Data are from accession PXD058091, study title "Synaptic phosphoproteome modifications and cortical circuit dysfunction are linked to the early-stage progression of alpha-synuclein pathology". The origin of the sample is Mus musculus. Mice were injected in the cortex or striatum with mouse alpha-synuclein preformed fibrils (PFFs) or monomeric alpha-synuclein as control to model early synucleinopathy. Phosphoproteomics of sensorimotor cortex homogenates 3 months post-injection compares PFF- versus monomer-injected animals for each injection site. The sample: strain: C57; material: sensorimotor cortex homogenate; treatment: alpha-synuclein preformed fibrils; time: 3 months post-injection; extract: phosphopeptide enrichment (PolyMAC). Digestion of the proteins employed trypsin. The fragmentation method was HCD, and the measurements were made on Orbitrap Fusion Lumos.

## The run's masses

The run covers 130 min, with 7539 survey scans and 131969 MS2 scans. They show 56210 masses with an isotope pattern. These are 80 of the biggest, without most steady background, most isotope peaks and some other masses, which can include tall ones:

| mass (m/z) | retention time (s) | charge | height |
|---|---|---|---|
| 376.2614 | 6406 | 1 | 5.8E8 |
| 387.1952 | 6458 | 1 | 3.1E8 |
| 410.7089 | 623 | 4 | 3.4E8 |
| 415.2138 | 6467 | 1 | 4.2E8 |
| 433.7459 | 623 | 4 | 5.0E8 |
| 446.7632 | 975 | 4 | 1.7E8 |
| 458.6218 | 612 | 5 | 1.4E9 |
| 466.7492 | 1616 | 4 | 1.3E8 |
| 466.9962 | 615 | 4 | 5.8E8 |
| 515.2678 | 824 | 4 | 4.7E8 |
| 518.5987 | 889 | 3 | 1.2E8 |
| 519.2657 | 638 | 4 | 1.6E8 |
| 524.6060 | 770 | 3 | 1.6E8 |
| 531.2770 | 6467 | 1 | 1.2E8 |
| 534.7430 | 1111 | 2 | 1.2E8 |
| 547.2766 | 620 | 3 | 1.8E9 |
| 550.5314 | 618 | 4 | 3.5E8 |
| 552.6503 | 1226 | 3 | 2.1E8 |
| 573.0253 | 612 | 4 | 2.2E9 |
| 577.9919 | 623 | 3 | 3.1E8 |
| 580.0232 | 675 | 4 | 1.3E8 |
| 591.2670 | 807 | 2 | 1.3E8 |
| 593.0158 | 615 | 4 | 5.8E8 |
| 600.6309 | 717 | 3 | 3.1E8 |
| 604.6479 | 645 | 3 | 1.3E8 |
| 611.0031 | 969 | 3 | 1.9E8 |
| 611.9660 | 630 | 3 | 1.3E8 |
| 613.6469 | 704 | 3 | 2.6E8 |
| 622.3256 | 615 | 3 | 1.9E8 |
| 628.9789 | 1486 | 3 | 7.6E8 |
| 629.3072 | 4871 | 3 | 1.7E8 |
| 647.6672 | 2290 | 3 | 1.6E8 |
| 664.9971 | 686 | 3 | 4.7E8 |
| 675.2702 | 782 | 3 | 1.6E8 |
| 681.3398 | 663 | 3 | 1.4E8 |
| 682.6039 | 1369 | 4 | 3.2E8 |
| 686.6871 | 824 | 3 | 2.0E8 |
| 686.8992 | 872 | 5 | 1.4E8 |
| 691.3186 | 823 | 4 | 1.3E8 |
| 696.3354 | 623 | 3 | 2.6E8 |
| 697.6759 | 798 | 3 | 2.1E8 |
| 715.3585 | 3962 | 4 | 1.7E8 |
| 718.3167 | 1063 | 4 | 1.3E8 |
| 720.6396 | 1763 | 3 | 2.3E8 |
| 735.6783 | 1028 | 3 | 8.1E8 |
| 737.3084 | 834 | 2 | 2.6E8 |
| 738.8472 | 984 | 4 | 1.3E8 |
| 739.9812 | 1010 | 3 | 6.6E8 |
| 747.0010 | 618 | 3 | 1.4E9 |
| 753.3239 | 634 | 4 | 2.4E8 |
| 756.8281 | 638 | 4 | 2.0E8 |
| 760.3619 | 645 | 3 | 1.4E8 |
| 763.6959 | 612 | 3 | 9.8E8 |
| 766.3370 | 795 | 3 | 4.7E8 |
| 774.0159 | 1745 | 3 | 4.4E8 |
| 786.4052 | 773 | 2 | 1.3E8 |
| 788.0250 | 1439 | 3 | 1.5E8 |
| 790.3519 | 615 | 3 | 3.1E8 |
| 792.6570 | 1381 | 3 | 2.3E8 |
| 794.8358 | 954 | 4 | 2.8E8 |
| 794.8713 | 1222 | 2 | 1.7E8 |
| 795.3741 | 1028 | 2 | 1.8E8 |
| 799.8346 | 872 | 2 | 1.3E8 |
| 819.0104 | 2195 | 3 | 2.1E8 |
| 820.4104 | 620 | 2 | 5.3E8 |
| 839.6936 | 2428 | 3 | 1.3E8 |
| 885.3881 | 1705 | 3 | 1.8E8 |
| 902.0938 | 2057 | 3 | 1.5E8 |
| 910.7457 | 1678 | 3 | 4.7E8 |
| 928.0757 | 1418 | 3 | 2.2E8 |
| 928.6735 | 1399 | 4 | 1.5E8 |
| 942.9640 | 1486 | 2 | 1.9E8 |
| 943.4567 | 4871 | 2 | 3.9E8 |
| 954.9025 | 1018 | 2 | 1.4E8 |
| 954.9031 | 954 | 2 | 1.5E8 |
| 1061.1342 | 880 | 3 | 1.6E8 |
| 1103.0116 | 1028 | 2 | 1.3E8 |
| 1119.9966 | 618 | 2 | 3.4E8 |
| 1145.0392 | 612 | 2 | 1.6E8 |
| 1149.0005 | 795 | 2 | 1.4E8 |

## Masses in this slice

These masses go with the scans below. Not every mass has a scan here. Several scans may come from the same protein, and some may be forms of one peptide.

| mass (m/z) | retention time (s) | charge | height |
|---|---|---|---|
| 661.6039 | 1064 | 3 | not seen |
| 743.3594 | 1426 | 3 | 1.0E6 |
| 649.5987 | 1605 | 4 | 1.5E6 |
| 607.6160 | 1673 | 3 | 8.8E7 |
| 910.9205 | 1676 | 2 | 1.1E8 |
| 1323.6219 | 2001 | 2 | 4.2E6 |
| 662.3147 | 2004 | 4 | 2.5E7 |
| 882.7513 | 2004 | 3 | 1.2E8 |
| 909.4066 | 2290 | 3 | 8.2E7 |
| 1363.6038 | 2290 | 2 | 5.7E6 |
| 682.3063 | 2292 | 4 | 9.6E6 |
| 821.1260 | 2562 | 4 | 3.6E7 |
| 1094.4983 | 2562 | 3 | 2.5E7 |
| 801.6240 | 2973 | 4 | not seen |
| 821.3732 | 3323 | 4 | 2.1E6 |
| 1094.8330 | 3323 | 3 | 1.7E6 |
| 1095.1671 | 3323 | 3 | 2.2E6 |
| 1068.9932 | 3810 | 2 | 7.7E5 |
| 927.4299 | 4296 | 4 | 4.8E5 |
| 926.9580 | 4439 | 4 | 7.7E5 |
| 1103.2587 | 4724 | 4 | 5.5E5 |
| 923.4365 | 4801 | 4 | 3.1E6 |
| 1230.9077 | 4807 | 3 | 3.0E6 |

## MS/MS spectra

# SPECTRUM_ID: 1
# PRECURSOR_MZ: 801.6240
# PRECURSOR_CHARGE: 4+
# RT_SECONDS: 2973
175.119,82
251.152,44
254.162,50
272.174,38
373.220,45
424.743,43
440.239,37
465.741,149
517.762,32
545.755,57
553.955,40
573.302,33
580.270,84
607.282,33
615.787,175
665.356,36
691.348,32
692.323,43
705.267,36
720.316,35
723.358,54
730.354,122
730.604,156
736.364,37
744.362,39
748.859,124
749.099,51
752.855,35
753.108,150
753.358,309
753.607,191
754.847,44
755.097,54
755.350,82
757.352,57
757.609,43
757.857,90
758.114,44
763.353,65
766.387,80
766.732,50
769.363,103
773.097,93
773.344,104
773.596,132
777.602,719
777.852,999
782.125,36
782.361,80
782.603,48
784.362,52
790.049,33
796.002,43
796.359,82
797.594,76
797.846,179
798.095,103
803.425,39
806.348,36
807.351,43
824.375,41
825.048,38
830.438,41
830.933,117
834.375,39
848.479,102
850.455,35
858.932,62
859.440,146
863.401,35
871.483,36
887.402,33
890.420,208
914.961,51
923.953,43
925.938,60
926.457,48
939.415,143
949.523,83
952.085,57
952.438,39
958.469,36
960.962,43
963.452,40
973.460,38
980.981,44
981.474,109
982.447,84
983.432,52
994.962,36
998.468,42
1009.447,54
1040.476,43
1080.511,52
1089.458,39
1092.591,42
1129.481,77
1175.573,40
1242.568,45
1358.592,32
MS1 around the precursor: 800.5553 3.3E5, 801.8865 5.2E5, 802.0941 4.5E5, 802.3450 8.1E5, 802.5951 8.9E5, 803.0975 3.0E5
Fragment assignments: y1 = 175.12 | y2 = 272.17 | y3 = 373.22 | y7 = 848.48 | y7^2 = 424.74 | y8 = 949.52 | y14^2 = 830.93 | y15^2 = 859.44 | y16^2 = 923.95 | y17^2 = 981.47 | b9 = 1129.48 | b10 = 1242.57 | y2-H2O = 254.16 | y16-H2O^2 = 914.96
Proposed sequence: YSEERESTFLDEGPN[Deamidated]EQEITPLQHTPR
How sure: fair
Not ruled out: YSEERESTFLDEGPNEQ[Deamidated]EITPLQHTPR (speculative)

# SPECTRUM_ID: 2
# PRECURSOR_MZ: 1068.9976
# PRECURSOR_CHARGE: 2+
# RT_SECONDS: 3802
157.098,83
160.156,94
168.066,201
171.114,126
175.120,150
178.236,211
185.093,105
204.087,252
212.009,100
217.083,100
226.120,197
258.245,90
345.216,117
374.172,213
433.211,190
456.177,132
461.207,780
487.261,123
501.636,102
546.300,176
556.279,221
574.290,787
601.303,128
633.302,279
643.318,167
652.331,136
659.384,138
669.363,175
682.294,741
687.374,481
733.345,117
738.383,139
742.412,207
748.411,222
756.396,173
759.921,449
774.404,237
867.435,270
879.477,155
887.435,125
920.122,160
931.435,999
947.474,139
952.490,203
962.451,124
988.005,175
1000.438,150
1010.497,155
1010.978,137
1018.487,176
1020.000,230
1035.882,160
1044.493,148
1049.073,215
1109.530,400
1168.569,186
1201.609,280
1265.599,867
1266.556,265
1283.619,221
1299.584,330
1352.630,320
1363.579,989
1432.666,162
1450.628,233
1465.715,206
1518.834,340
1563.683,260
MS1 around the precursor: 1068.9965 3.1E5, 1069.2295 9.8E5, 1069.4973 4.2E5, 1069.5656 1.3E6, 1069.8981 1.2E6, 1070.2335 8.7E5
Fragment assignments: y1 = 175.12 | y8 = 931.44 | y12 = 1363.58 | y12^2 = 682.29 | y14 = 1563.68 | b2 = 185.09 | b4 = 461.21 | b5 = 574.29 | b6 = 687.37 | b7 = 774.40 | y8-CH4SO = 867.44 | y12-H3PO4 = 1265.60 | y12-CH4SO = 1299.58 | y12-H3PO4^2 = 633.30 | y13-H3PO4 = 1352.63 | y14-H3PO4 = 1465.72 | b5-H2O = 556.28 | b6-H2O = 669.36 | b7-H2O = 756.40 | a2 = 157.10 | a4 = 433.21 | a6 = 659.38 | precursor-H3PO4^2 = 1020.00 | internal PFE = 374.17 | internal PFEI = 487.26
Proposed sequence: SPFEIISPPAS[Phospho]PPEM[Oxidation]TGQR
How sure: good

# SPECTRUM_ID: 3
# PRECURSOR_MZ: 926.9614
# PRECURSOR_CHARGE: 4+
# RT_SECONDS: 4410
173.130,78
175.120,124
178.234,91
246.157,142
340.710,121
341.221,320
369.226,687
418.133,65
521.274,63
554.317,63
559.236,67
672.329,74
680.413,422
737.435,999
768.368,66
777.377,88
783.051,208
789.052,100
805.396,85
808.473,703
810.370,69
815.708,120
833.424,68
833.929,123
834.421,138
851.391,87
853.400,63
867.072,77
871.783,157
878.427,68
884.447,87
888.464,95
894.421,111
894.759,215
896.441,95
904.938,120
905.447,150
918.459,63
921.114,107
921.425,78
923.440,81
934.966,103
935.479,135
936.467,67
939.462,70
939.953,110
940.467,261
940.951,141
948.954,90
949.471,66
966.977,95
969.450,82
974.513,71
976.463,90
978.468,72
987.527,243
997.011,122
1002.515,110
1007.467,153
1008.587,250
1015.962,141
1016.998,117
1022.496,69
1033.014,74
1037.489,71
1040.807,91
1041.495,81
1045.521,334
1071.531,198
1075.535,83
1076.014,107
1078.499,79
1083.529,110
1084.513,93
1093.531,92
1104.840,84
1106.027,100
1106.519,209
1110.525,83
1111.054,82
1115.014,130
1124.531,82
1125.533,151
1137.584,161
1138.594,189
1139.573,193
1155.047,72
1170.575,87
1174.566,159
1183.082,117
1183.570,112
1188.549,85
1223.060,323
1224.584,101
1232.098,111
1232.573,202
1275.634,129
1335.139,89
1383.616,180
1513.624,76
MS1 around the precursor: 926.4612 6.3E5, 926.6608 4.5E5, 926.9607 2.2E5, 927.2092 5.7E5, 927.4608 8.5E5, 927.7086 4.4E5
Fragment assignments: y1 = 175.12 | y3 = 369.23 | y6 = 680.41 | y6^2 = 340.71 | y7 = 737.44 | y8 = 808.47 | y10 = 1008.59 | b10 = 1002.52 | b19^2 = 1015.96 | b21^2 = 1115.01 | b22^2 = 1188.55 | b30^3 = 1041.50 | b11-H3PO4 = 1071.53 | b19-H3PO4^2 = 966.98 | b23-H3PO4^2 = 1183.08 | b23-H2O^2 = 1223.06 | b26-H2O^2 = 1383.62
Proposed sequence: SAEKELSSAVS[Phospho]PPNLHSDTPTFSYASLAGPTIPPR
How sure: fair

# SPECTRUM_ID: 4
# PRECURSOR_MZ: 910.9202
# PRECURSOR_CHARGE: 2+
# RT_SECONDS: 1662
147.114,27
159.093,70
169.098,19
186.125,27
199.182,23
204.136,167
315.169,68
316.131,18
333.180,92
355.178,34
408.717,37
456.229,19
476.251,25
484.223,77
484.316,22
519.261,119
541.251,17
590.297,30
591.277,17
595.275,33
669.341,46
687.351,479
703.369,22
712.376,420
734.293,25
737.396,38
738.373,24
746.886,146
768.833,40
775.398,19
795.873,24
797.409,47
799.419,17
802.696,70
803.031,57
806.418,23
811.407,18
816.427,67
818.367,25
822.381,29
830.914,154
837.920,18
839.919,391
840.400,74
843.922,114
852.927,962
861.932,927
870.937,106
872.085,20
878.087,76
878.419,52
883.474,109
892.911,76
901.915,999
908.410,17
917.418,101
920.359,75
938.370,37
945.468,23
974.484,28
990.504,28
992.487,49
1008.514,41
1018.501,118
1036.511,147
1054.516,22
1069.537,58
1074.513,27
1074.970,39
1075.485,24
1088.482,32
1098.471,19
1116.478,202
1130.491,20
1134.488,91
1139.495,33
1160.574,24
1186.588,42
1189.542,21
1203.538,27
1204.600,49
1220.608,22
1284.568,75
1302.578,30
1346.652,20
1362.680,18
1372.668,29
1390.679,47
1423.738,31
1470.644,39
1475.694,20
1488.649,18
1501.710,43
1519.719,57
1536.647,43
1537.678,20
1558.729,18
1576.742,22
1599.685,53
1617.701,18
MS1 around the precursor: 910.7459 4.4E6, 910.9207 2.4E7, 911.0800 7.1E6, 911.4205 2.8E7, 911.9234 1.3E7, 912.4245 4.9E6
Fragment assignments: y1 = 147.11 | y2 = 204.14 | y3 = 333.18 | y4 = 519.26 | y5 = 590.30 | y6 = 687.35 | y8 = 883.47 | y10 = 1069.54 | y13 = 1423.74 | y13^2 = 712.38 | y14^2 = 795.87 | b8 = 938.37 | b10 = 1134.49 | b12 = 1302.58 | b13 = 1488.65 | b14 = 1617.70 | y2-H2O = 186.13 | y3-H2O = 315.17 | y6-H2O = 669.34 | y13-H2O^2 = 703.37 | y14-H3PO4^2 = 746.89 | y15-H3PO4^2 = 797.41 | b6-H2O = 734.29 | b8-H2O = 920.36 | b10-H3PO4 = 1036.51 | b10-H2O = 1116.48 | b12-H3PO4 = 1204.60 | b12-H2O = 1284.57 | b13-H3PO4 = 1390.68 | b13-H2O = 1470.64 | b14-H3PO4 = 1519.72 | b14-H2O = 1599.69 | b15-H3PO4 = 1576.74 | precursor-H3PO4^2 = 861.93 | precursor-H2O^2 = 901.92 | internal PA = 169.10 | internal WE = 316.13 | internal PAW = 355.18 | internal PAWE = 484.22 | W immonium = 159.09
Proposed sequence: ETS[Phospho]PTRGEPVPAWEGK
How sure: firm

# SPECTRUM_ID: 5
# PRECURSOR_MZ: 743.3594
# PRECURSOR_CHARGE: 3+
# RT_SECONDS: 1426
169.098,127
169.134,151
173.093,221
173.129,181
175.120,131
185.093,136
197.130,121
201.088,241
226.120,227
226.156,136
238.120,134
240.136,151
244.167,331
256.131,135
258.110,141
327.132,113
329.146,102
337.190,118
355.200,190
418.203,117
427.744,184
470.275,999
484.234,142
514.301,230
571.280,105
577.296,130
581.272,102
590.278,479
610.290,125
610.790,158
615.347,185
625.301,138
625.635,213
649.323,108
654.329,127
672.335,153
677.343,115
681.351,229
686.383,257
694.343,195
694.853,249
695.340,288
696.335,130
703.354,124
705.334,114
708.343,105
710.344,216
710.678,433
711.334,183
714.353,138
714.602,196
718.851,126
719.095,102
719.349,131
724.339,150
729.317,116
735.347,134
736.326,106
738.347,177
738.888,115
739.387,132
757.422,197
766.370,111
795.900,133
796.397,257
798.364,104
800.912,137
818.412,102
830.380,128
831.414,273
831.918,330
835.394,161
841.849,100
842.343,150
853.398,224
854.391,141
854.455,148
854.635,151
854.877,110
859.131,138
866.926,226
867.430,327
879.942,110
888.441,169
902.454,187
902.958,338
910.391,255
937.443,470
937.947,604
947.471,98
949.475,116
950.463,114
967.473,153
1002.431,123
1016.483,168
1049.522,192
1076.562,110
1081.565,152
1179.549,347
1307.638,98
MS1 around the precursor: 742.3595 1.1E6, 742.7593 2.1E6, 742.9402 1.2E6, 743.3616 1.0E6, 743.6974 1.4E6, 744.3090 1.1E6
Fragment assignments: y1 = 175.12 | y4 = 470.28 | y8 = 967.47 | y8^2 = 484.23 | y10 = 1179.55 | y10^2 = 590.28 | y17^2 = 937.44 | y19^2 = 1016.48 | y20^3 = 710.34 | b2 = 197.13 | b4 = 355.20 | b8 = 766.37 | b10 = 950.46 | b11 = 1049.52 | y10-H3PO4 = 1081.57 | y10-H2O^2 = 581.27 | b4-H2O = 337.19 | b9-H2O = 835.39 | a2 = 169.13 | internal APG = 226.12 | internal PSA-H2O = 238.12 | internal PSA = 256.13 | y20^3+i = 710.68 | y17^2+i = 937.95
Proposed sequence: VPSAPGQESPVPDTKS[Phospho]TPPTR
How sure: tentative
Not ruled out: VPSAPGQESPVPDTKST[Phospho]PPTR (speculative); VPSAPGQESPVPDT[Phospho]KSTPPTR (speculative)

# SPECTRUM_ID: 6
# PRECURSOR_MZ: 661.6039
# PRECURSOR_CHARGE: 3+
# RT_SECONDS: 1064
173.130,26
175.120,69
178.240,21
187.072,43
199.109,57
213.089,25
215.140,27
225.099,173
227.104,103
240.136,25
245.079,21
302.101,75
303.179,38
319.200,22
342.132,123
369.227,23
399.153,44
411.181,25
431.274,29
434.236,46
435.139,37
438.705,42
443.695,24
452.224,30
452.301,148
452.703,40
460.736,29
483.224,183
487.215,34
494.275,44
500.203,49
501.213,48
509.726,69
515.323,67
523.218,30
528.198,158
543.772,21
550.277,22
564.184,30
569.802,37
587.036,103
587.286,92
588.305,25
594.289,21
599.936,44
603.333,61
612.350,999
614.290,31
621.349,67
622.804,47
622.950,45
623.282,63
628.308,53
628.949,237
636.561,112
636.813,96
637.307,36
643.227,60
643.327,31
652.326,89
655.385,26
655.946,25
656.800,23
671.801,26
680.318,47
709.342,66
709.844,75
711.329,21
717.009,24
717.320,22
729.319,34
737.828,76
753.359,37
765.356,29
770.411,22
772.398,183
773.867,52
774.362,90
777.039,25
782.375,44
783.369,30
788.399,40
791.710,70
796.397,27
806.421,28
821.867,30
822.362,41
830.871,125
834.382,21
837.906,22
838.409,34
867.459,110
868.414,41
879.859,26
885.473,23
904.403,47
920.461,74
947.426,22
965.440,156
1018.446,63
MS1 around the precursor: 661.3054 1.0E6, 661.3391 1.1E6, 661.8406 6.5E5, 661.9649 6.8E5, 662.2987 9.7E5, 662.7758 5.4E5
Fragment assignments: y1 = 175.12 | y3 = 303.18 | y4 = 431.27 | y15^2 = 879.86 | b2 = 225.10 | b3 = 411.18 | y6-H2O = 655.39 | y11-H3PO4^2 = 594.29 | y12-H3PO4^2 = 622.80 | y13-H3PO4^2 = 680.32 | y14-H3PO4^2 = 737.83 | y15-H3PO4^2 = 830.87 | precursor-H3PO4^3 = 628.95
Proposed sequence: SHWDDGTNDS[Phospho]DLEKGAR
How sure: good
Not ruled out: SHWDDGT[Phospho]NDSDLEKGAR (speculative)

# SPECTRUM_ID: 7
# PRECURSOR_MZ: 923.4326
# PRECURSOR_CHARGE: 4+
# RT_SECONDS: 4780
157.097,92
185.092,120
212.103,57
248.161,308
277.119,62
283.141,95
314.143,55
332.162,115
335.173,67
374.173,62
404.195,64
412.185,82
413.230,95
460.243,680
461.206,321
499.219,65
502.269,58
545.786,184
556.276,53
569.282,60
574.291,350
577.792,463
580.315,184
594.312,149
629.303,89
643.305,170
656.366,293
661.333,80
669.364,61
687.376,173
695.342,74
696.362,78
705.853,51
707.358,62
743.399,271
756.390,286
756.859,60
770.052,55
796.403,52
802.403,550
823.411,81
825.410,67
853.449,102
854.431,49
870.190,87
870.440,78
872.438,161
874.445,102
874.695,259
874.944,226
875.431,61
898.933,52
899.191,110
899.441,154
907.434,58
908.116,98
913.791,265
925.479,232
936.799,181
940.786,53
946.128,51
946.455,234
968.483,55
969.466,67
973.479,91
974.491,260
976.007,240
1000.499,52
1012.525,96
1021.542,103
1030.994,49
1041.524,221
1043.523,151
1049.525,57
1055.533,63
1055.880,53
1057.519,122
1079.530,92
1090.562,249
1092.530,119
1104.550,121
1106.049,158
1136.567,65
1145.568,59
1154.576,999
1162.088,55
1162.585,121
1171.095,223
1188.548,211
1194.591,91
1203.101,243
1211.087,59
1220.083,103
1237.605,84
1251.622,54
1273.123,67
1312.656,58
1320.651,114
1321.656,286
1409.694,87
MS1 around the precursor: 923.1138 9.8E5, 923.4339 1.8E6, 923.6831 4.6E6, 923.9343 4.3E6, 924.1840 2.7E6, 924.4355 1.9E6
Against scan 2, the neutral mass is about 1553.72 Da heavier. The peaks in common include that scan's b2, b4, b5 and b6.
Fragment assignments: y2 = 248.16 | y4 = 460.24 | y6 = 656.37 | y7 = 743.40 | y8 = 872.44 | y9 = 1000.50 | y10 = 1057.52 | y11 = 1154.58 | y11^2 = 577.79 | y13 = 1312.66 | y14 = 1409.69 | y18^2 = 925.48 | y19^2 = 976.01 | y20^2 = 1041.52 | y21^2 = 1106.05 | y22^3 = 770.05 | y23^2 = 1203.10 | y23^3 = 802.40 | y27^3 = 946.46 | b2 = 185.09 | b3 = 332.16 | b4 = 461.21 | b5 = 574.29 | b6 = 687.38 | y8-H2O = 854.43 | y11-H2O = 1136.57 | y11-NH3^2 = 569.28 | y22-H2O^2 = 1145.57 | y23-NH3^2 = 1194.59 | y24-H3PO4^2 = 1237.61 | y25-H3PO4^2 = 1273.12 | y26-H3PO4^2 = 1321.66 | b5-H2O = 556.28 | b6-H2O = 669.36 | b7-H3PO4 = 756.39 | b8-H3PO4 = 853.45 | b10-H3PO4 = 1021.54 | b11-H3PO4 = 1188.55 | b20-H3PO4^2 = 1092.53 | b23-H3PO4^2 = 1220.08 | a2 = 157.10 | precursor-H3PO4^4 = 898.93 | internal FE = 277.12 | internal PGQ = 283.14 | internal PFE = 374.17 | internal PGQE = 412.19 | internal PGQES = 499.22 | precursor-H3PO4^4+i = 899.19 | precursor-H3PO4^4+2i = 899.44
Proposed sequence: SPFEIIS[Phospho]PPAS[Phospho]PPEMTGQRVPSAPGQESPVPDTK
How sure: firm

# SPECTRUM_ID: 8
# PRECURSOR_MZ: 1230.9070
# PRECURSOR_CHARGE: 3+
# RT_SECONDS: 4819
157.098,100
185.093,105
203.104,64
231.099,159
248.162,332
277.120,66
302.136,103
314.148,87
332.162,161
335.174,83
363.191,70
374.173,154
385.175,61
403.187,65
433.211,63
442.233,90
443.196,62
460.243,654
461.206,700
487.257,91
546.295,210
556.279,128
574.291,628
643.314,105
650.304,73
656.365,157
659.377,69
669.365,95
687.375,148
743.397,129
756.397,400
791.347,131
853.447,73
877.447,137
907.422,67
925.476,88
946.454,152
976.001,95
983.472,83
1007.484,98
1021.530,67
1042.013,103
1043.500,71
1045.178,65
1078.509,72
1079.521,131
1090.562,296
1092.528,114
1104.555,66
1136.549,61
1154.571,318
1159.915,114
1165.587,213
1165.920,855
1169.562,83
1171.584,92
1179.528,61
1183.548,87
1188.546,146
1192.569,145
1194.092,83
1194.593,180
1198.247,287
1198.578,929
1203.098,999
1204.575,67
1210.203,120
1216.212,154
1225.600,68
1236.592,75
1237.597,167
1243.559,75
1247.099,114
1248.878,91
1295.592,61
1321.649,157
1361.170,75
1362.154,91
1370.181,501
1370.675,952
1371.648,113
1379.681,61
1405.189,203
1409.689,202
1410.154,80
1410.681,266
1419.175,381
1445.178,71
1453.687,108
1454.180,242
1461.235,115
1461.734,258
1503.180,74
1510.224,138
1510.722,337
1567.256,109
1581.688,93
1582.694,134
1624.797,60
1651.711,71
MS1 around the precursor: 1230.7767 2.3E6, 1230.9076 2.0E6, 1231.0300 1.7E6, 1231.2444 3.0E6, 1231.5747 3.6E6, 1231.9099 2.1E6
Same neutral mass as scan 7, in a different charge state. The peaks in common include that scan's y4, y6, y7, y11, y14, y18^2, y19^2 and y23^2.
Fragment assignments: y2 = 248.16 | y3 = 363.19 | y4 = 460.24 | y6 = 656.37 | y7 = 743.40 | y11 = 1154.57 | y12 = 1225.60 | y14 = 1409.69 | y18^2 = 925.48 | y19^2 = 976.00 | y23^2 = 1203.10 | y27^2 = 1419.18 | b2 = 185.09 | b3 = 332.16 | b4 = 461.21 | b5 = 574.29 | b6 = 687.38 | y4-H2O = 442.23 | y9-NH3 = 983.47 | y23-H2O^2 = 1194.09 | y23-NH3^2 = 1194.59 | y24-H3PO4^2 = 1237.60 | y26-H3PO4^2 = 1321.65 | y27-H3PO4^2 = 1370.18 | y28-H3PO4^2 = 1453.69 | y29-H3PO4^2 = 1510.22 | b3-H2O = 314.15 | b4-H2O = 443.20 | b5-H2O = 556.28 | b6-H2O = 669.37 | b7-H3PO4 = 756.40 | b8-H3PO4 = 853.45 | b10-H3PO4 = 1021.53 | b11-H3PO4 = 1188.55 | b20-H3PO4^2 = 1092.53 | b30-H3PO4^2 = 1567.26 | a2 = 157.10 | a4 = 433.21 | a5 = 546.30 | a6 = 659.38 | precursor-H3PO4^3 = 1198.25 | internal FE = 277.12 | internal PFE = 374.17 | internal PFEI = 487.26 | precursor-H3PO4^3+i = 1198.58 | y27-H3PO4^2+i = 1370.68 | y14+i = 1410.68 | y28-H3PO4^2+i = 1454.18 | y29-H3PO4^2+i = 1510.72
Proposed sequence: SPFEIIS[Phospho]PPAS[Phospho]PPEMTGQRVPSAPGQESPVPDTK
How sure: firm

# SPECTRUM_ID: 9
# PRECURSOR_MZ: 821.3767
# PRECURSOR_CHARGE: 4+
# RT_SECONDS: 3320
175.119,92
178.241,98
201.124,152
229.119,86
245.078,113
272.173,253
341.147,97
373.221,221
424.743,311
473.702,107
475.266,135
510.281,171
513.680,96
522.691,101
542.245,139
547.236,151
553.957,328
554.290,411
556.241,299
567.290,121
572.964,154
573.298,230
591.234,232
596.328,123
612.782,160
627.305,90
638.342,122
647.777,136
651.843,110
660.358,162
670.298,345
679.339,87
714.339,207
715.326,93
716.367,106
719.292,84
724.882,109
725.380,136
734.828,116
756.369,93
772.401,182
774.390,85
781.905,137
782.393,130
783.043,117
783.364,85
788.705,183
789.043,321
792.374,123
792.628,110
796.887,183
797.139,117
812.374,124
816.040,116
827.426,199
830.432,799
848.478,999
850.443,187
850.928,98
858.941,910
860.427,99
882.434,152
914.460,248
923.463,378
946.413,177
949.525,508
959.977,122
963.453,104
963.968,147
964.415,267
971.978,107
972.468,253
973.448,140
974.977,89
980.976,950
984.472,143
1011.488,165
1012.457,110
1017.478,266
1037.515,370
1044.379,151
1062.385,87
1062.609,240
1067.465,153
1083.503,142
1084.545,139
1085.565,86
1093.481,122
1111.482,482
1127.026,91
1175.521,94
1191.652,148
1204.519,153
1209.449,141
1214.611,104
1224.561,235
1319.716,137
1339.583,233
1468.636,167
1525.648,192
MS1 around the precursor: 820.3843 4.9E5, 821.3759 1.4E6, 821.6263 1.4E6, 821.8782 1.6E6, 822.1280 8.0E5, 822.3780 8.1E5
Fragment assignments: y1 = 175.12 | y2 = 272.17 | y3 = 373.22 | y4 = 510.28 | y5 = 638.34 | y7 = 848.48 | y7^2 = 424.74 | y8 = 949.53 | y8^2 = 475.27 | y9 = 1062.61 | y10 = 1191.65 | y10^2 = 596.33 | y11 = 1319.72 | y11^2 = 660.36 | y12^2 = 724.88 | y13^2 = 781.91 | y14^2 = 830.43 | y14^3 = 553.96 | y15^2 = 858.94 | y15^3 = 572.96 | y16^2 = 923.46 | y17^2 = 980.98 | y18^2 = 1037.52 | b8 = 1062.39 | b9 = 1209.45 | b11^2 = 719.29 | y11-NH3^2 = 651.84 | y12-NH3^2 = 716.37 | y16-H2O^2 = 914.46 | y17-H2O^2 = 971.98 | y17-NH3^2 = 972.47 | b8-H3PO4 = 964.42 | b8-H2O = 1044.38 | b8-H2O^2 = 522.69 | b9-H3PO4 = 1111.48 | b9-H3PO4^2 = 556.24 | b10-H3PO4 = 1224.56 | b10-H3PO4^2 = 612.78 | b11-H3PO4 = 1339.58 | b11-H3PO4^2 = 670.30 | b12-H3PO4 = 1468.64 | b13-H3PO4 = 1525.65 | precursor-H3PO4^4 = 796.89 | internal LD-CO = 201.12 | internal LD = 229.12 | internal DE = 245.08 | internal PNE = 341.15 | y14^3+i = 554.29 | y15^3+i = 573.30 | y12^2+i = 725.38 | precursor-H3PO4^4+i = 797.14
Proposed sequence: YS[Phospho]EERESTFLDEGPNEQEITPLQHTPR
How sure: fair
Not ruled out: YSEERES[Phospho]TFLDEGPNEQEITPLQHTPR (speculative)

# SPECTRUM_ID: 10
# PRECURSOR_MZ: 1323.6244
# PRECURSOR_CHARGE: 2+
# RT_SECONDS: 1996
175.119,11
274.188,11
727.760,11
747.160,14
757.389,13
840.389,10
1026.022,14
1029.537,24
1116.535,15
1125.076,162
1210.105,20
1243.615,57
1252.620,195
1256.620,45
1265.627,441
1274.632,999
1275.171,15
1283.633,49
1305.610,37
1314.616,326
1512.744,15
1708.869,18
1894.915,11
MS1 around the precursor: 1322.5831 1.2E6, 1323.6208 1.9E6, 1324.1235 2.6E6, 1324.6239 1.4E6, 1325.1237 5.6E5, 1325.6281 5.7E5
Against scan 4, the neutral mass is about 825.41 Da heavier. Shifted by that mass, divided by the ion's charge: scan 4's y2 to 1029.54 (y9 here), y6 to 1512.74 (y13 here), y8 to 1708.87 (y15 here), y10 to 1894.92 (y17 here), y13^2 to 1125.08 (y20^2 here).
Fragment assignments: y1 = 175.12 | y2 = 274.19 | y6 = 757.39 | y9 = 1029.54 | y13 = 1512.74 | y15 = 1708.87 | y17 = 1894.92 | y18^2 = 1026.02 | y20^2 = 1125.08 | y22-H3PO4^2 = 1210.11 | b8-H3PO4 = 840.39 | precursor-H3PO4^2 = 1274.63 | precursor-H2O^2 = 1314.62
Proposed sequence: ETS[Phospho]PTRGEPVPAWEGKSPEQEVR
How sure: good

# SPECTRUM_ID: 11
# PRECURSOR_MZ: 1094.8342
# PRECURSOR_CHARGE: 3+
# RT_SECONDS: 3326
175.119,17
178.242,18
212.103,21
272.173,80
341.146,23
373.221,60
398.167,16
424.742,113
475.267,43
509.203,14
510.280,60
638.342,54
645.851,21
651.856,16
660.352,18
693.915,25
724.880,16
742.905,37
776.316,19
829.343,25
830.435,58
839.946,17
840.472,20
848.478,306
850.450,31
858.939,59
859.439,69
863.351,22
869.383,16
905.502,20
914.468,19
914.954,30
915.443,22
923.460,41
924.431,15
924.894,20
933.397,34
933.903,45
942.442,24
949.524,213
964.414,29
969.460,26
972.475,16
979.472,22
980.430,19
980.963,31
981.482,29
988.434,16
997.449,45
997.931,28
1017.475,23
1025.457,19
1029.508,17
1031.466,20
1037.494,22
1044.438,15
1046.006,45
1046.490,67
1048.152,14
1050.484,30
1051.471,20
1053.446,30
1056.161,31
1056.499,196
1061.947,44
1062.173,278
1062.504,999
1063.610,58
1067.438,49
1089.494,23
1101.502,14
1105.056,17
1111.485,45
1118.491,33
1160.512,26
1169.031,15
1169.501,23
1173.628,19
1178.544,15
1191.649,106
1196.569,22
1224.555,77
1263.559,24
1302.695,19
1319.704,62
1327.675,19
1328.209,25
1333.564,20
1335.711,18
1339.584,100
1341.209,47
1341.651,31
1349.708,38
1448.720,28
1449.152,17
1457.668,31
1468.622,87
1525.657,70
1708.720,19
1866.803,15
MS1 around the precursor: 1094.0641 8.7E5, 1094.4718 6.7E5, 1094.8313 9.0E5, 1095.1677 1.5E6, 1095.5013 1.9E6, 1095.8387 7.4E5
Fragment assignments: y1 = 175.12 | y2 = 272.17 | y3 = 373.22 | y4 = 510.28 | y5 = 638.34 | y7 = 848.48 | y7^2 = 424.74 | y8 = 949.52 | y8^2 = 475.27 | y10 = 1191.65 | y11 = 1319.70 | y11^2 = 660.35 | y12^2 = 724.88 | y14^2 = 830.44 | y15^2 = 858.94 | y16^2 = 923.46 | y17^2 = 980.96 | y10-H2O = 1173.63 | y11-NH3 = 1302.70 | y16-H2O^2 = 914.47 | y16-NH3^2 = 914.95 | y21-NH3^2 = 1196.57 | b6-H3PO4 = 776.32 | b7-H3PO4 = 863.35 | b8-H3PO4 = 964.41 | b9-H3PO4 = 1111.49 | b10-H3PO4 = 1224.56 | b11-H3PO4 = 1339.58 | b12-H3PO4 = 1468.62 | b13-H3PO4 = 1525.66 | b16-H3PO4^2 = 933.40 | b18-H3PO4^2 = 1061.95 | b19-H3PO4^2 = 1118.49 | precursor-H3PO4^3 = 1062.17 | internal PN = 212.10 | internal PNE = 341.15 | internal EGPN = 398.17 | y15^2+i = 859.44 | b16-H3PO4^2+i = 933.90 | precursor-H3PO4^3+i = 1062.50
Proposed sequence: YS[Phospho]EERESTFLDEGPNEQEITPLQHTPR
How sure: tentative
Not ruled out: YSEERES[Phospho]TFLDEGPNEQEITPLQHTPR (speculative); YSEEREST[Phospho]FLDEGPNEQEITPLQHTPR (speculative)

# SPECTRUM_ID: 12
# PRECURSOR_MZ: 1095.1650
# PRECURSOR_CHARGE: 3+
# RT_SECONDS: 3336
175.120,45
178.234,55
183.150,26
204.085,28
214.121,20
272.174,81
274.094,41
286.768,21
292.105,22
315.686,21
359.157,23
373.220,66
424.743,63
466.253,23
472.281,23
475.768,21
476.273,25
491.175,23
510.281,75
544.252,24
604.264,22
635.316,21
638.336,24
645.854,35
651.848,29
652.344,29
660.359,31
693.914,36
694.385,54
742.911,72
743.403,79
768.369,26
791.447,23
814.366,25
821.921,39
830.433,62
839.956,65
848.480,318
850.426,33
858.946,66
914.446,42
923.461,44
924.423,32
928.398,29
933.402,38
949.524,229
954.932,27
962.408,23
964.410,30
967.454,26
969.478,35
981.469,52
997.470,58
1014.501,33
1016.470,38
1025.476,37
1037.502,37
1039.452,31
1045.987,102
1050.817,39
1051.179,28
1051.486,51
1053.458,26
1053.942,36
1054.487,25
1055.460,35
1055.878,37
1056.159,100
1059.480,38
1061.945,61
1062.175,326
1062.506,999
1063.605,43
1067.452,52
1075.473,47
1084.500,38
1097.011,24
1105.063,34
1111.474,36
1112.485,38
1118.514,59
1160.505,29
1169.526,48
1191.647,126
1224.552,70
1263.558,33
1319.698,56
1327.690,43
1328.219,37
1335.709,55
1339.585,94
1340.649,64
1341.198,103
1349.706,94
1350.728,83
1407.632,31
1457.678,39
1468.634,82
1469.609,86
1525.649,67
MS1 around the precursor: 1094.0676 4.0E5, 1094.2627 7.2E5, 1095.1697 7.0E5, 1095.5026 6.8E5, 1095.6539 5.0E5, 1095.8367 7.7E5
Fragment assignments: y1 = 175.12 | y2 = 272.17 | y3 = 373.22 | y4 = 510.28 | y5 = 638.34 | y7 = 848.48 | y7^2 = 424.74 | y8 = 949.52 | y10 = 1191.65 | y11 = 1319.70 | y11^2 = 660.36 | y14^2 = 830.43 | y15^2 = 858.95 | y16^2 = 923.46 | y18^2 = 1037.50 | y8-H2O^2 = 466.25 | y11-NH3^2 = 651.85 | y14-NH3^2 = 821.92 | y15-NH3^2 = 850.43 | y16-H2O^2 = 914.45 | b4-H3PO4 = 491.18 | b8-H3PO4 = 964.41 | b9-H3PO4 = 1111.47 | b10-H3PO4 = 1224.55 | b11-H3PO4 = 1339.59 | b12-H3PO4 = 1468.63 | b13-H3PO4 = 1525.65 | b16-H3PO4^2 = 933.40 | b18-H3PO4^2 = 1061.95 | precursor-H3PO4^3 = 1062.18 | y11-NH3^2+i = 652.34 | precursor-H3PO4^3+i = 1062.51 | b9-H3PO4+i = 1112.49
Proposed sequence: YS[Phospho]EERESTFLDEGPNEQEITPLQHTPR isolated at M+1
How sure: tentative
Not ruled out: YSEERES[Phospho]TFLDEGPNEQEITPLQHTPR isolated at M+1 (speculative); YSEEREST[Phospho]FLDEGPNEQEITPLQHTPR isolated at M+1 (speculative)

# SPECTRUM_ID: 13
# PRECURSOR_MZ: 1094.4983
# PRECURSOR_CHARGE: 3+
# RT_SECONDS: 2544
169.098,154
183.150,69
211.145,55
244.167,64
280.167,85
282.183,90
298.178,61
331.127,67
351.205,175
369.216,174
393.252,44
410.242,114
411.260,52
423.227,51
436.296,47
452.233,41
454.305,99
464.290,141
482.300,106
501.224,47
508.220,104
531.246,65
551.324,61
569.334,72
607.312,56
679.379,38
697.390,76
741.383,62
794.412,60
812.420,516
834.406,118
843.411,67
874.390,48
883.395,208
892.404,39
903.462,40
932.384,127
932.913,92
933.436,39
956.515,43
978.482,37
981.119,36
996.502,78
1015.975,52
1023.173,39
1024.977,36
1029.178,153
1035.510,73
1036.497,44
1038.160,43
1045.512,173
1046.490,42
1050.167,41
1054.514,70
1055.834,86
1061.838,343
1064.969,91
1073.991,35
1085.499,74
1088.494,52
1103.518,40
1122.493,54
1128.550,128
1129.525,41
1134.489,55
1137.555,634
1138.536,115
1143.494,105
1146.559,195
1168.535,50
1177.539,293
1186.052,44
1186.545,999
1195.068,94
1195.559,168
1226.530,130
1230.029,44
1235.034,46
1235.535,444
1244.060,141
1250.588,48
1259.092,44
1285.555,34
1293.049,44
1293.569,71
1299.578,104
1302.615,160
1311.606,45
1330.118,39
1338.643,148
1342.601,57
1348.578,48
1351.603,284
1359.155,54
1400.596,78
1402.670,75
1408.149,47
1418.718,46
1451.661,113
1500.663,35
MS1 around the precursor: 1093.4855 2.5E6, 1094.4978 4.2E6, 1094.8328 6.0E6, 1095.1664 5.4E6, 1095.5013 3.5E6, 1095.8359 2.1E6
Fragment assignments: y2 = 244.17 | y4 = 508.22 | y7^2 = 501.22 | y16^2 = 932.38 | y20^2 = 1143.49 | y22^2 = 1235.54 | y23^2 = 1293.05 | y25^2 = 1400.60 | y27^2 = 1500.66 | b2 = 169.10 | b3 = 282.18 | b4 = 369.22 | b5 = 482.30 | b6 = 569.33 | b7 = 697.39 | b8 = 812.42 | b10 = 996.50 | b14 = 1418.72 | y4-H3PO4 = 410.24 | y7-H3PO4 = 903.46 | y7-H3PO4^2 = 452.23 | y16-H3PO4^2 = 883.40 | y20-H2O^2 = 1134.49 | y22-H3PO4^2 = 1186.55 | y22-H2O^2 = 1226.53 | y23-H3PO4^2 = 1244.06 | y24-NH3^2 = 1348.58 | y25-H3PO4^2 = 1351.60 | y26-H3PO4^2 = 1408.15 | y27-H3PO4^2 = 1451.66 | b4-H2O = 351.21 | b5-H2O = 464.29 | b6-H2O = 551.32 | b7-H2O = 679.38 | b8-H2O = 794.41 | b26-H3PO4^2 = 1338.64 | a5 = 454.31 | precursor-H3PO4^3 = 1061.84 | precursor-H2O^3 = 1088.49 | internal PI-CO = 183.15 | internal PI = 211.15 | internal PIS-H2O = 280.17 | internal PIS = 298.18 | internal SQD = 331.13 | internal PISL = 411.26 | internal PPLN[Deamidated] = 423.23 | internal PSPPLN[Deamidated] = 607.31
Proposed sequence: APISLSQDPSPPLN[Deamidated]GSTTSC[Carbamidomethyl]GPDRRT[Phospho]PS[Phospho]PK
How sure: good

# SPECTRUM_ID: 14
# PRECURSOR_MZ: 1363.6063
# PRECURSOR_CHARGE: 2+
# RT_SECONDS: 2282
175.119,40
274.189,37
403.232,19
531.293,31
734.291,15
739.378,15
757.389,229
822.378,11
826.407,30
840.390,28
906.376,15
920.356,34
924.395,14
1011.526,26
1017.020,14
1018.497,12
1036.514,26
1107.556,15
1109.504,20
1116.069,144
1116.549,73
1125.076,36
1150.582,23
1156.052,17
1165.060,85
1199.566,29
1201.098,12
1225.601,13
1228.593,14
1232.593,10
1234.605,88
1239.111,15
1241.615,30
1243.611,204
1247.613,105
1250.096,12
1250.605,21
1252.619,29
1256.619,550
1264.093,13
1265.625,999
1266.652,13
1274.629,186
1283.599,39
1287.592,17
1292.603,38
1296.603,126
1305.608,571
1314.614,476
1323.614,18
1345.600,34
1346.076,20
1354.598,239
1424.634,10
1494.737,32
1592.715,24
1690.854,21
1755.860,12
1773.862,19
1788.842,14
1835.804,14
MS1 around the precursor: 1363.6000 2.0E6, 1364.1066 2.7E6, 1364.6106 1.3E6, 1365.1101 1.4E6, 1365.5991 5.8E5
Compared with scan 10, this peptide measures about 79.96 Da heavier. Shared peaks include that scan's y1, y2 and y6. Moved by the same mass, divided by the ion's charge: that scan's y9 to 1109.50, y13 to 1592.72, y15 to 1788.84, y20^2 to 1165.06.
Fragment assignments: y1 = 175.12 | y2 = 274.19 | y3 = 403.23 | y4 = 531.29 | y6 = 757.39 | y7 = 924.40 | y9 = 1109.50 | y11 = 1424.63 | y13 = 1592.72 | y15 = 1788.84 | y20^2 = 1165.06 | y6-H2O = 739.38 | y7-H3PO4 = 826.41 | y7-H2O = 906.38 | y9-H3PO4 = 1011.53 | y13-H3PO4 = 1494.74 | y15-H3PO4 = 1690.85 | y18-H3PO4^2 = 1017.02 | y20-H3PO4^2 = 1116.07 | y20-H2O^2 = 1156.05 | y21-H3PO4^2 = 1199.57 | y22-H3PO4^2 = 1250.10 | b6-H2O = 734.29 | b8-H3PO4 = 840.39 | b8-H2O = 920.36 | b10-H3PO4 = 1036.51 | precursor-H3PO4^2 = 1314.61 | precursor-H2O^2 = 1354.60 | y22-H3PO4^2+i = 1250.61
Proposed sequence: ETS[Phospho]PTRGEPVPAWEGKS[Phospho]PEQEVR
How sure: firm

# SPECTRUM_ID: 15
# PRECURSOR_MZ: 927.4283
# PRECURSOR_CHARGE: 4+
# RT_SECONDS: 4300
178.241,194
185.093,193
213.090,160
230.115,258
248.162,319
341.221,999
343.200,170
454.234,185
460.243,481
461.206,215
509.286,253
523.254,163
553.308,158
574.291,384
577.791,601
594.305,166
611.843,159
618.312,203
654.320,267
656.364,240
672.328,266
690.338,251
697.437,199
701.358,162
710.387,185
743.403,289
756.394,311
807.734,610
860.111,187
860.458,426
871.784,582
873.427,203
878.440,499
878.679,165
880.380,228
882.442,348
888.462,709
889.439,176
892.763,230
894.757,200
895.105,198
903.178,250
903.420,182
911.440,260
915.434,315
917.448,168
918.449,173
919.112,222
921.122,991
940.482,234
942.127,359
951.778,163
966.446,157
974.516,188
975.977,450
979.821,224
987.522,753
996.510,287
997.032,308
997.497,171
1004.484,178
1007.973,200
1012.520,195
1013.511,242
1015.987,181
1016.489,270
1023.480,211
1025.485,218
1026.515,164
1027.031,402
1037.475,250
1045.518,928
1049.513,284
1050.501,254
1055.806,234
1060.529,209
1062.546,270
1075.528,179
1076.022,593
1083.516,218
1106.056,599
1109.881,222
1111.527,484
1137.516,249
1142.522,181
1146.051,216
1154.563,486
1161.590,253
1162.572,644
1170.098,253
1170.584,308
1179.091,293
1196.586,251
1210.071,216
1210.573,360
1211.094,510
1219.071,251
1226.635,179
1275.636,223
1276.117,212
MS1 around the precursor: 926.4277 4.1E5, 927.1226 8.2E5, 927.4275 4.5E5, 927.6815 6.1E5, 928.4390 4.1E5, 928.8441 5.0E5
Relative to scan 7, this peptide measures about 15.98 Da heavier. Shared peaks include scan 7's b4, b5, y2, y4, y6, y7, y11 and y11^2. Moved by the same mass, divided by the ion's charge: that scan's y20^2 to 1049.51, y23^2 to 1211.09, y23^3 to 807.73, y27^3 to 951.78.
Fragment assignments: y2 = 248.16 | y4 = 460.24 | y6 = 656.36 | y7 = 743.40 | y11 = 1154.56 | y11^2 = 577.79 | y20^2 = 1049.51 | y22^2 = 1162.57 | y23^2 = 1211.09 | y23^3 = 807.73 | y27^3 = 951.78 | b2 = 185.09 | b4 = 461.21 | b5 = 574.29 | y17-NH3^2 = 888.46 | y23-CH4SO^2 = 1179.09 | b7-H3PO4 = 756.39
Proposed sequence: SPFEIIS[Phospho]PPAS[Phospho]PPEM[Oxidation]TGQRVPSAPGQESPVPDTK
How sure: good

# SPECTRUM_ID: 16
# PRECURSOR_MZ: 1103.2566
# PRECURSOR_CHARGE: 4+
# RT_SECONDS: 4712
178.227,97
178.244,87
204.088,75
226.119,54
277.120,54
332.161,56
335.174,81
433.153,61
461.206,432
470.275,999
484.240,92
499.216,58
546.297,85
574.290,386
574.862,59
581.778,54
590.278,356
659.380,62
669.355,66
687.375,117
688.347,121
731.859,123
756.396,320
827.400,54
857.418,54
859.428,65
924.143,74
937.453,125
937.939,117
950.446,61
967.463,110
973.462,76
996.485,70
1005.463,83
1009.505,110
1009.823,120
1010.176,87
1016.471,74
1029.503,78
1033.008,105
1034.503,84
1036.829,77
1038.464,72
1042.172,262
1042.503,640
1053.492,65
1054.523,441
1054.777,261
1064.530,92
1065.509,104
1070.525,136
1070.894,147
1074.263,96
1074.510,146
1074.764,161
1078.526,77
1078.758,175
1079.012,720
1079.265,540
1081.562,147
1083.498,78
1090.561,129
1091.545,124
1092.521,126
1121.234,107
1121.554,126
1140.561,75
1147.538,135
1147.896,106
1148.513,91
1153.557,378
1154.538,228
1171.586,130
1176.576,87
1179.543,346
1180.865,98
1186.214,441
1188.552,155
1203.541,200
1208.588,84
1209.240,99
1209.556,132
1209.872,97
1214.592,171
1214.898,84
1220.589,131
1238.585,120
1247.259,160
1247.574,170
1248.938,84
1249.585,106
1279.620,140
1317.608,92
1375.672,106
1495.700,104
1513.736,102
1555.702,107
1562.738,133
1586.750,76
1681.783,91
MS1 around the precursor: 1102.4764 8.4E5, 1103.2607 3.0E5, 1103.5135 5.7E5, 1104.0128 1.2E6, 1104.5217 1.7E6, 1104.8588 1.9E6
Fragment assignments: y4 = 470.28 | y8 = 967.46 | y8^2 = 484.24 | y10 = 1179.54 | y10^2 = 590.28 | y12 = 1375.67 | y12^2 = 688.35 | y13^2 = 731.86 | y17^2 = 937.45 | y19^2 = 1016.47 | y28^3 = 1009.82 | y29^2 = 1562.74 | y29^3 = 1042.17 | y31^2 = 1681.78 | y33^3 = 1186.21 | b3 = 332.16 | b4 = 461.21 | b5 = 574.29 | b6 = 687.38 | b24^2 = 1317.61 | y8-NH3 = 950.45 | y10-H3PO4 = 1081.56 | y29-H3PO4^2 = 1513.74 | b6-H2O = 669.36 | b7-H3PO4 = 756.40 | b11-H3PO4 = 1188.55 | b20-H3PO4^2 = 1092.52 | a5 = 546.30 | a6 = 659.38 | precursor-H3PO4^4 = 1078.76 | internal APG = 226.12 | internal S[Phospho]PPA = 433.15 | internal PGQES = 499.22 | y29^3+i = 1042.50 | precursor-H3PO4^4+i = 1079.01 | precursor-H3PO4^4+2i = 1079.27
Proposed sequence: SPFEIIS[Phospho]PPAS[Phospho]PPEMTGQRVPSAPGQESPVPDTKST[Phospho]PPTR
How sure: tentative
Not ruled out: SPFEIIS[Phospho]PPAS[Phospho]PPEMTGQRVPSAPGQESPVPDTKS[Phospho]TPPTR (speculative); SPFEIIS[Phospho]PPAS[Phospho]PPEMTGQRVPSAPGQESPVPDT[Phospho]KSTPPTR (speculative)

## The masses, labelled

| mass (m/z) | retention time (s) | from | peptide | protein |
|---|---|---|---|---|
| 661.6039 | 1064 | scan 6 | SHWDDGTNDS[Phospho]DLEKGAR (site uncertain) | Map1a |
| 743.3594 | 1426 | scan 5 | VPSAPGQESPVPDTKS[Phospho]TPPTR (site uncertain) | Map1a |
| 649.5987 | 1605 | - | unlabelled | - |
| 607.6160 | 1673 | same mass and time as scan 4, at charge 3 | ETS[Phospho]PTRGEPVPAWEGK | Map1a |
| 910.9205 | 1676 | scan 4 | ETS[Phospho]PTRGEPVPAWEGK | Map1a |
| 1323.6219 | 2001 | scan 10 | ETS[Phospho]PTRGEPVPAWEGKSPEQEVR | Map1a |
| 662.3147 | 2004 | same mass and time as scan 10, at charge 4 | ETS[Phospho]PTRGEPVPAWEGKSPEQEVR | Map1a |
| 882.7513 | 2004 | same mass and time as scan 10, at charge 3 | ETS[Phospho]PTRGEPVPAWEGKSPEQEVR | Map1a |
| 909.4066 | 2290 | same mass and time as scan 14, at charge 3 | ETS[Phospho]PTRGEPVPAWEGKS[Phospho]PEQEVR | Map1a |
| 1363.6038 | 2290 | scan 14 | ETS[Phospho]PTRGEPVPAWEGKS[Phospho]PEQEVR | Map1a |
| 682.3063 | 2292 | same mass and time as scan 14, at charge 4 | ETS[Phospho]PTRGEPVPAWEGKS[Phospho]PEQEVR | Map1a |
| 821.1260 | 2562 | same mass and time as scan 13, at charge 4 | APISLSQDPSPPLN[Deamidated]GSTTSC[Carbamidomethyl]GPDRRT[Phospho]PS[Phospho]PK | Map1a |
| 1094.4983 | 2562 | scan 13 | APISLSQDPSPPLN[Deamidated]GSTTSC[Carbamidomethyl]GPDRRT[Phospho]PS[Phospho]PK | Map1a |
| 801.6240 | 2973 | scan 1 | YSEERESTFLDEGPN[Deamidated]EQEITPLQHTPR (uncertain) | Map1a, if the peptide is right |
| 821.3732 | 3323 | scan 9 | YS[Phospho]EERESTFLDEGPNEQEITPLQHTPR (site uncertain) | Map1a |
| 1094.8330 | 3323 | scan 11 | YS[Phospho]EERESTFLDEGPNEQEITPLQHTPR (site uncertain) | Map1a |
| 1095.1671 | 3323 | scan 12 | YS[Phospho]EERESTFLDEGPNEQEITPLQHTPR isolated at M+1 (site uncertain) | Map1a |
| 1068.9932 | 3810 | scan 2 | SPFEIISPPAS[Phospho]PPEM[Oxidation]TGQR | Map1a |
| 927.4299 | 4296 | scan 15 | SPFEIIS[Phospho]PPAS[Phospho]PPEM[Oxidation]TGQRVPSAPGQESPVPDTK | Map1a |
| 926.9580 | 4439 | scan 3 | SAEKELSSAVS[Phospho]PPNLHSDTPTFSYASLAGPTIPPR (uncertain) | Map1a, if the peptide is right |
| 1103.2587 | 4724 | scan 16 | SPFEIIS[Phospho]PPAS[Phospho]PPEMTGQRVPSAPGQESPVPDTKST[Phospho]PPTR (site uncertain) | Map1a |
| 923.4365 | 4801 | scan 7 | SPFEIIS[Phospho]PPAS[Phospho]PPEMTGQRVPSAPGQESPVPDTK | Map1a |
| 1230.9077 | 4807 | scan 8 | SPFEIIS[Phospho]PPAS[Phospho]PPEMTGQRVPSAPGQESPVPDTK | Map1a |

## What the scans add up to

- Scans 2, 4, 5, 6, 7, 8, 9, 10, 11, 12, 13, 14, 15 and 16: 9 peptides of Microtubule-associated protein 1A (Map1a, Q9QYR6). These scans cover residues 1632-1654, 1693-1719, 1762-1801, 2039-2068 and 2073-2089 of its 2776 residues. Scans 1 and 3 may belong here too.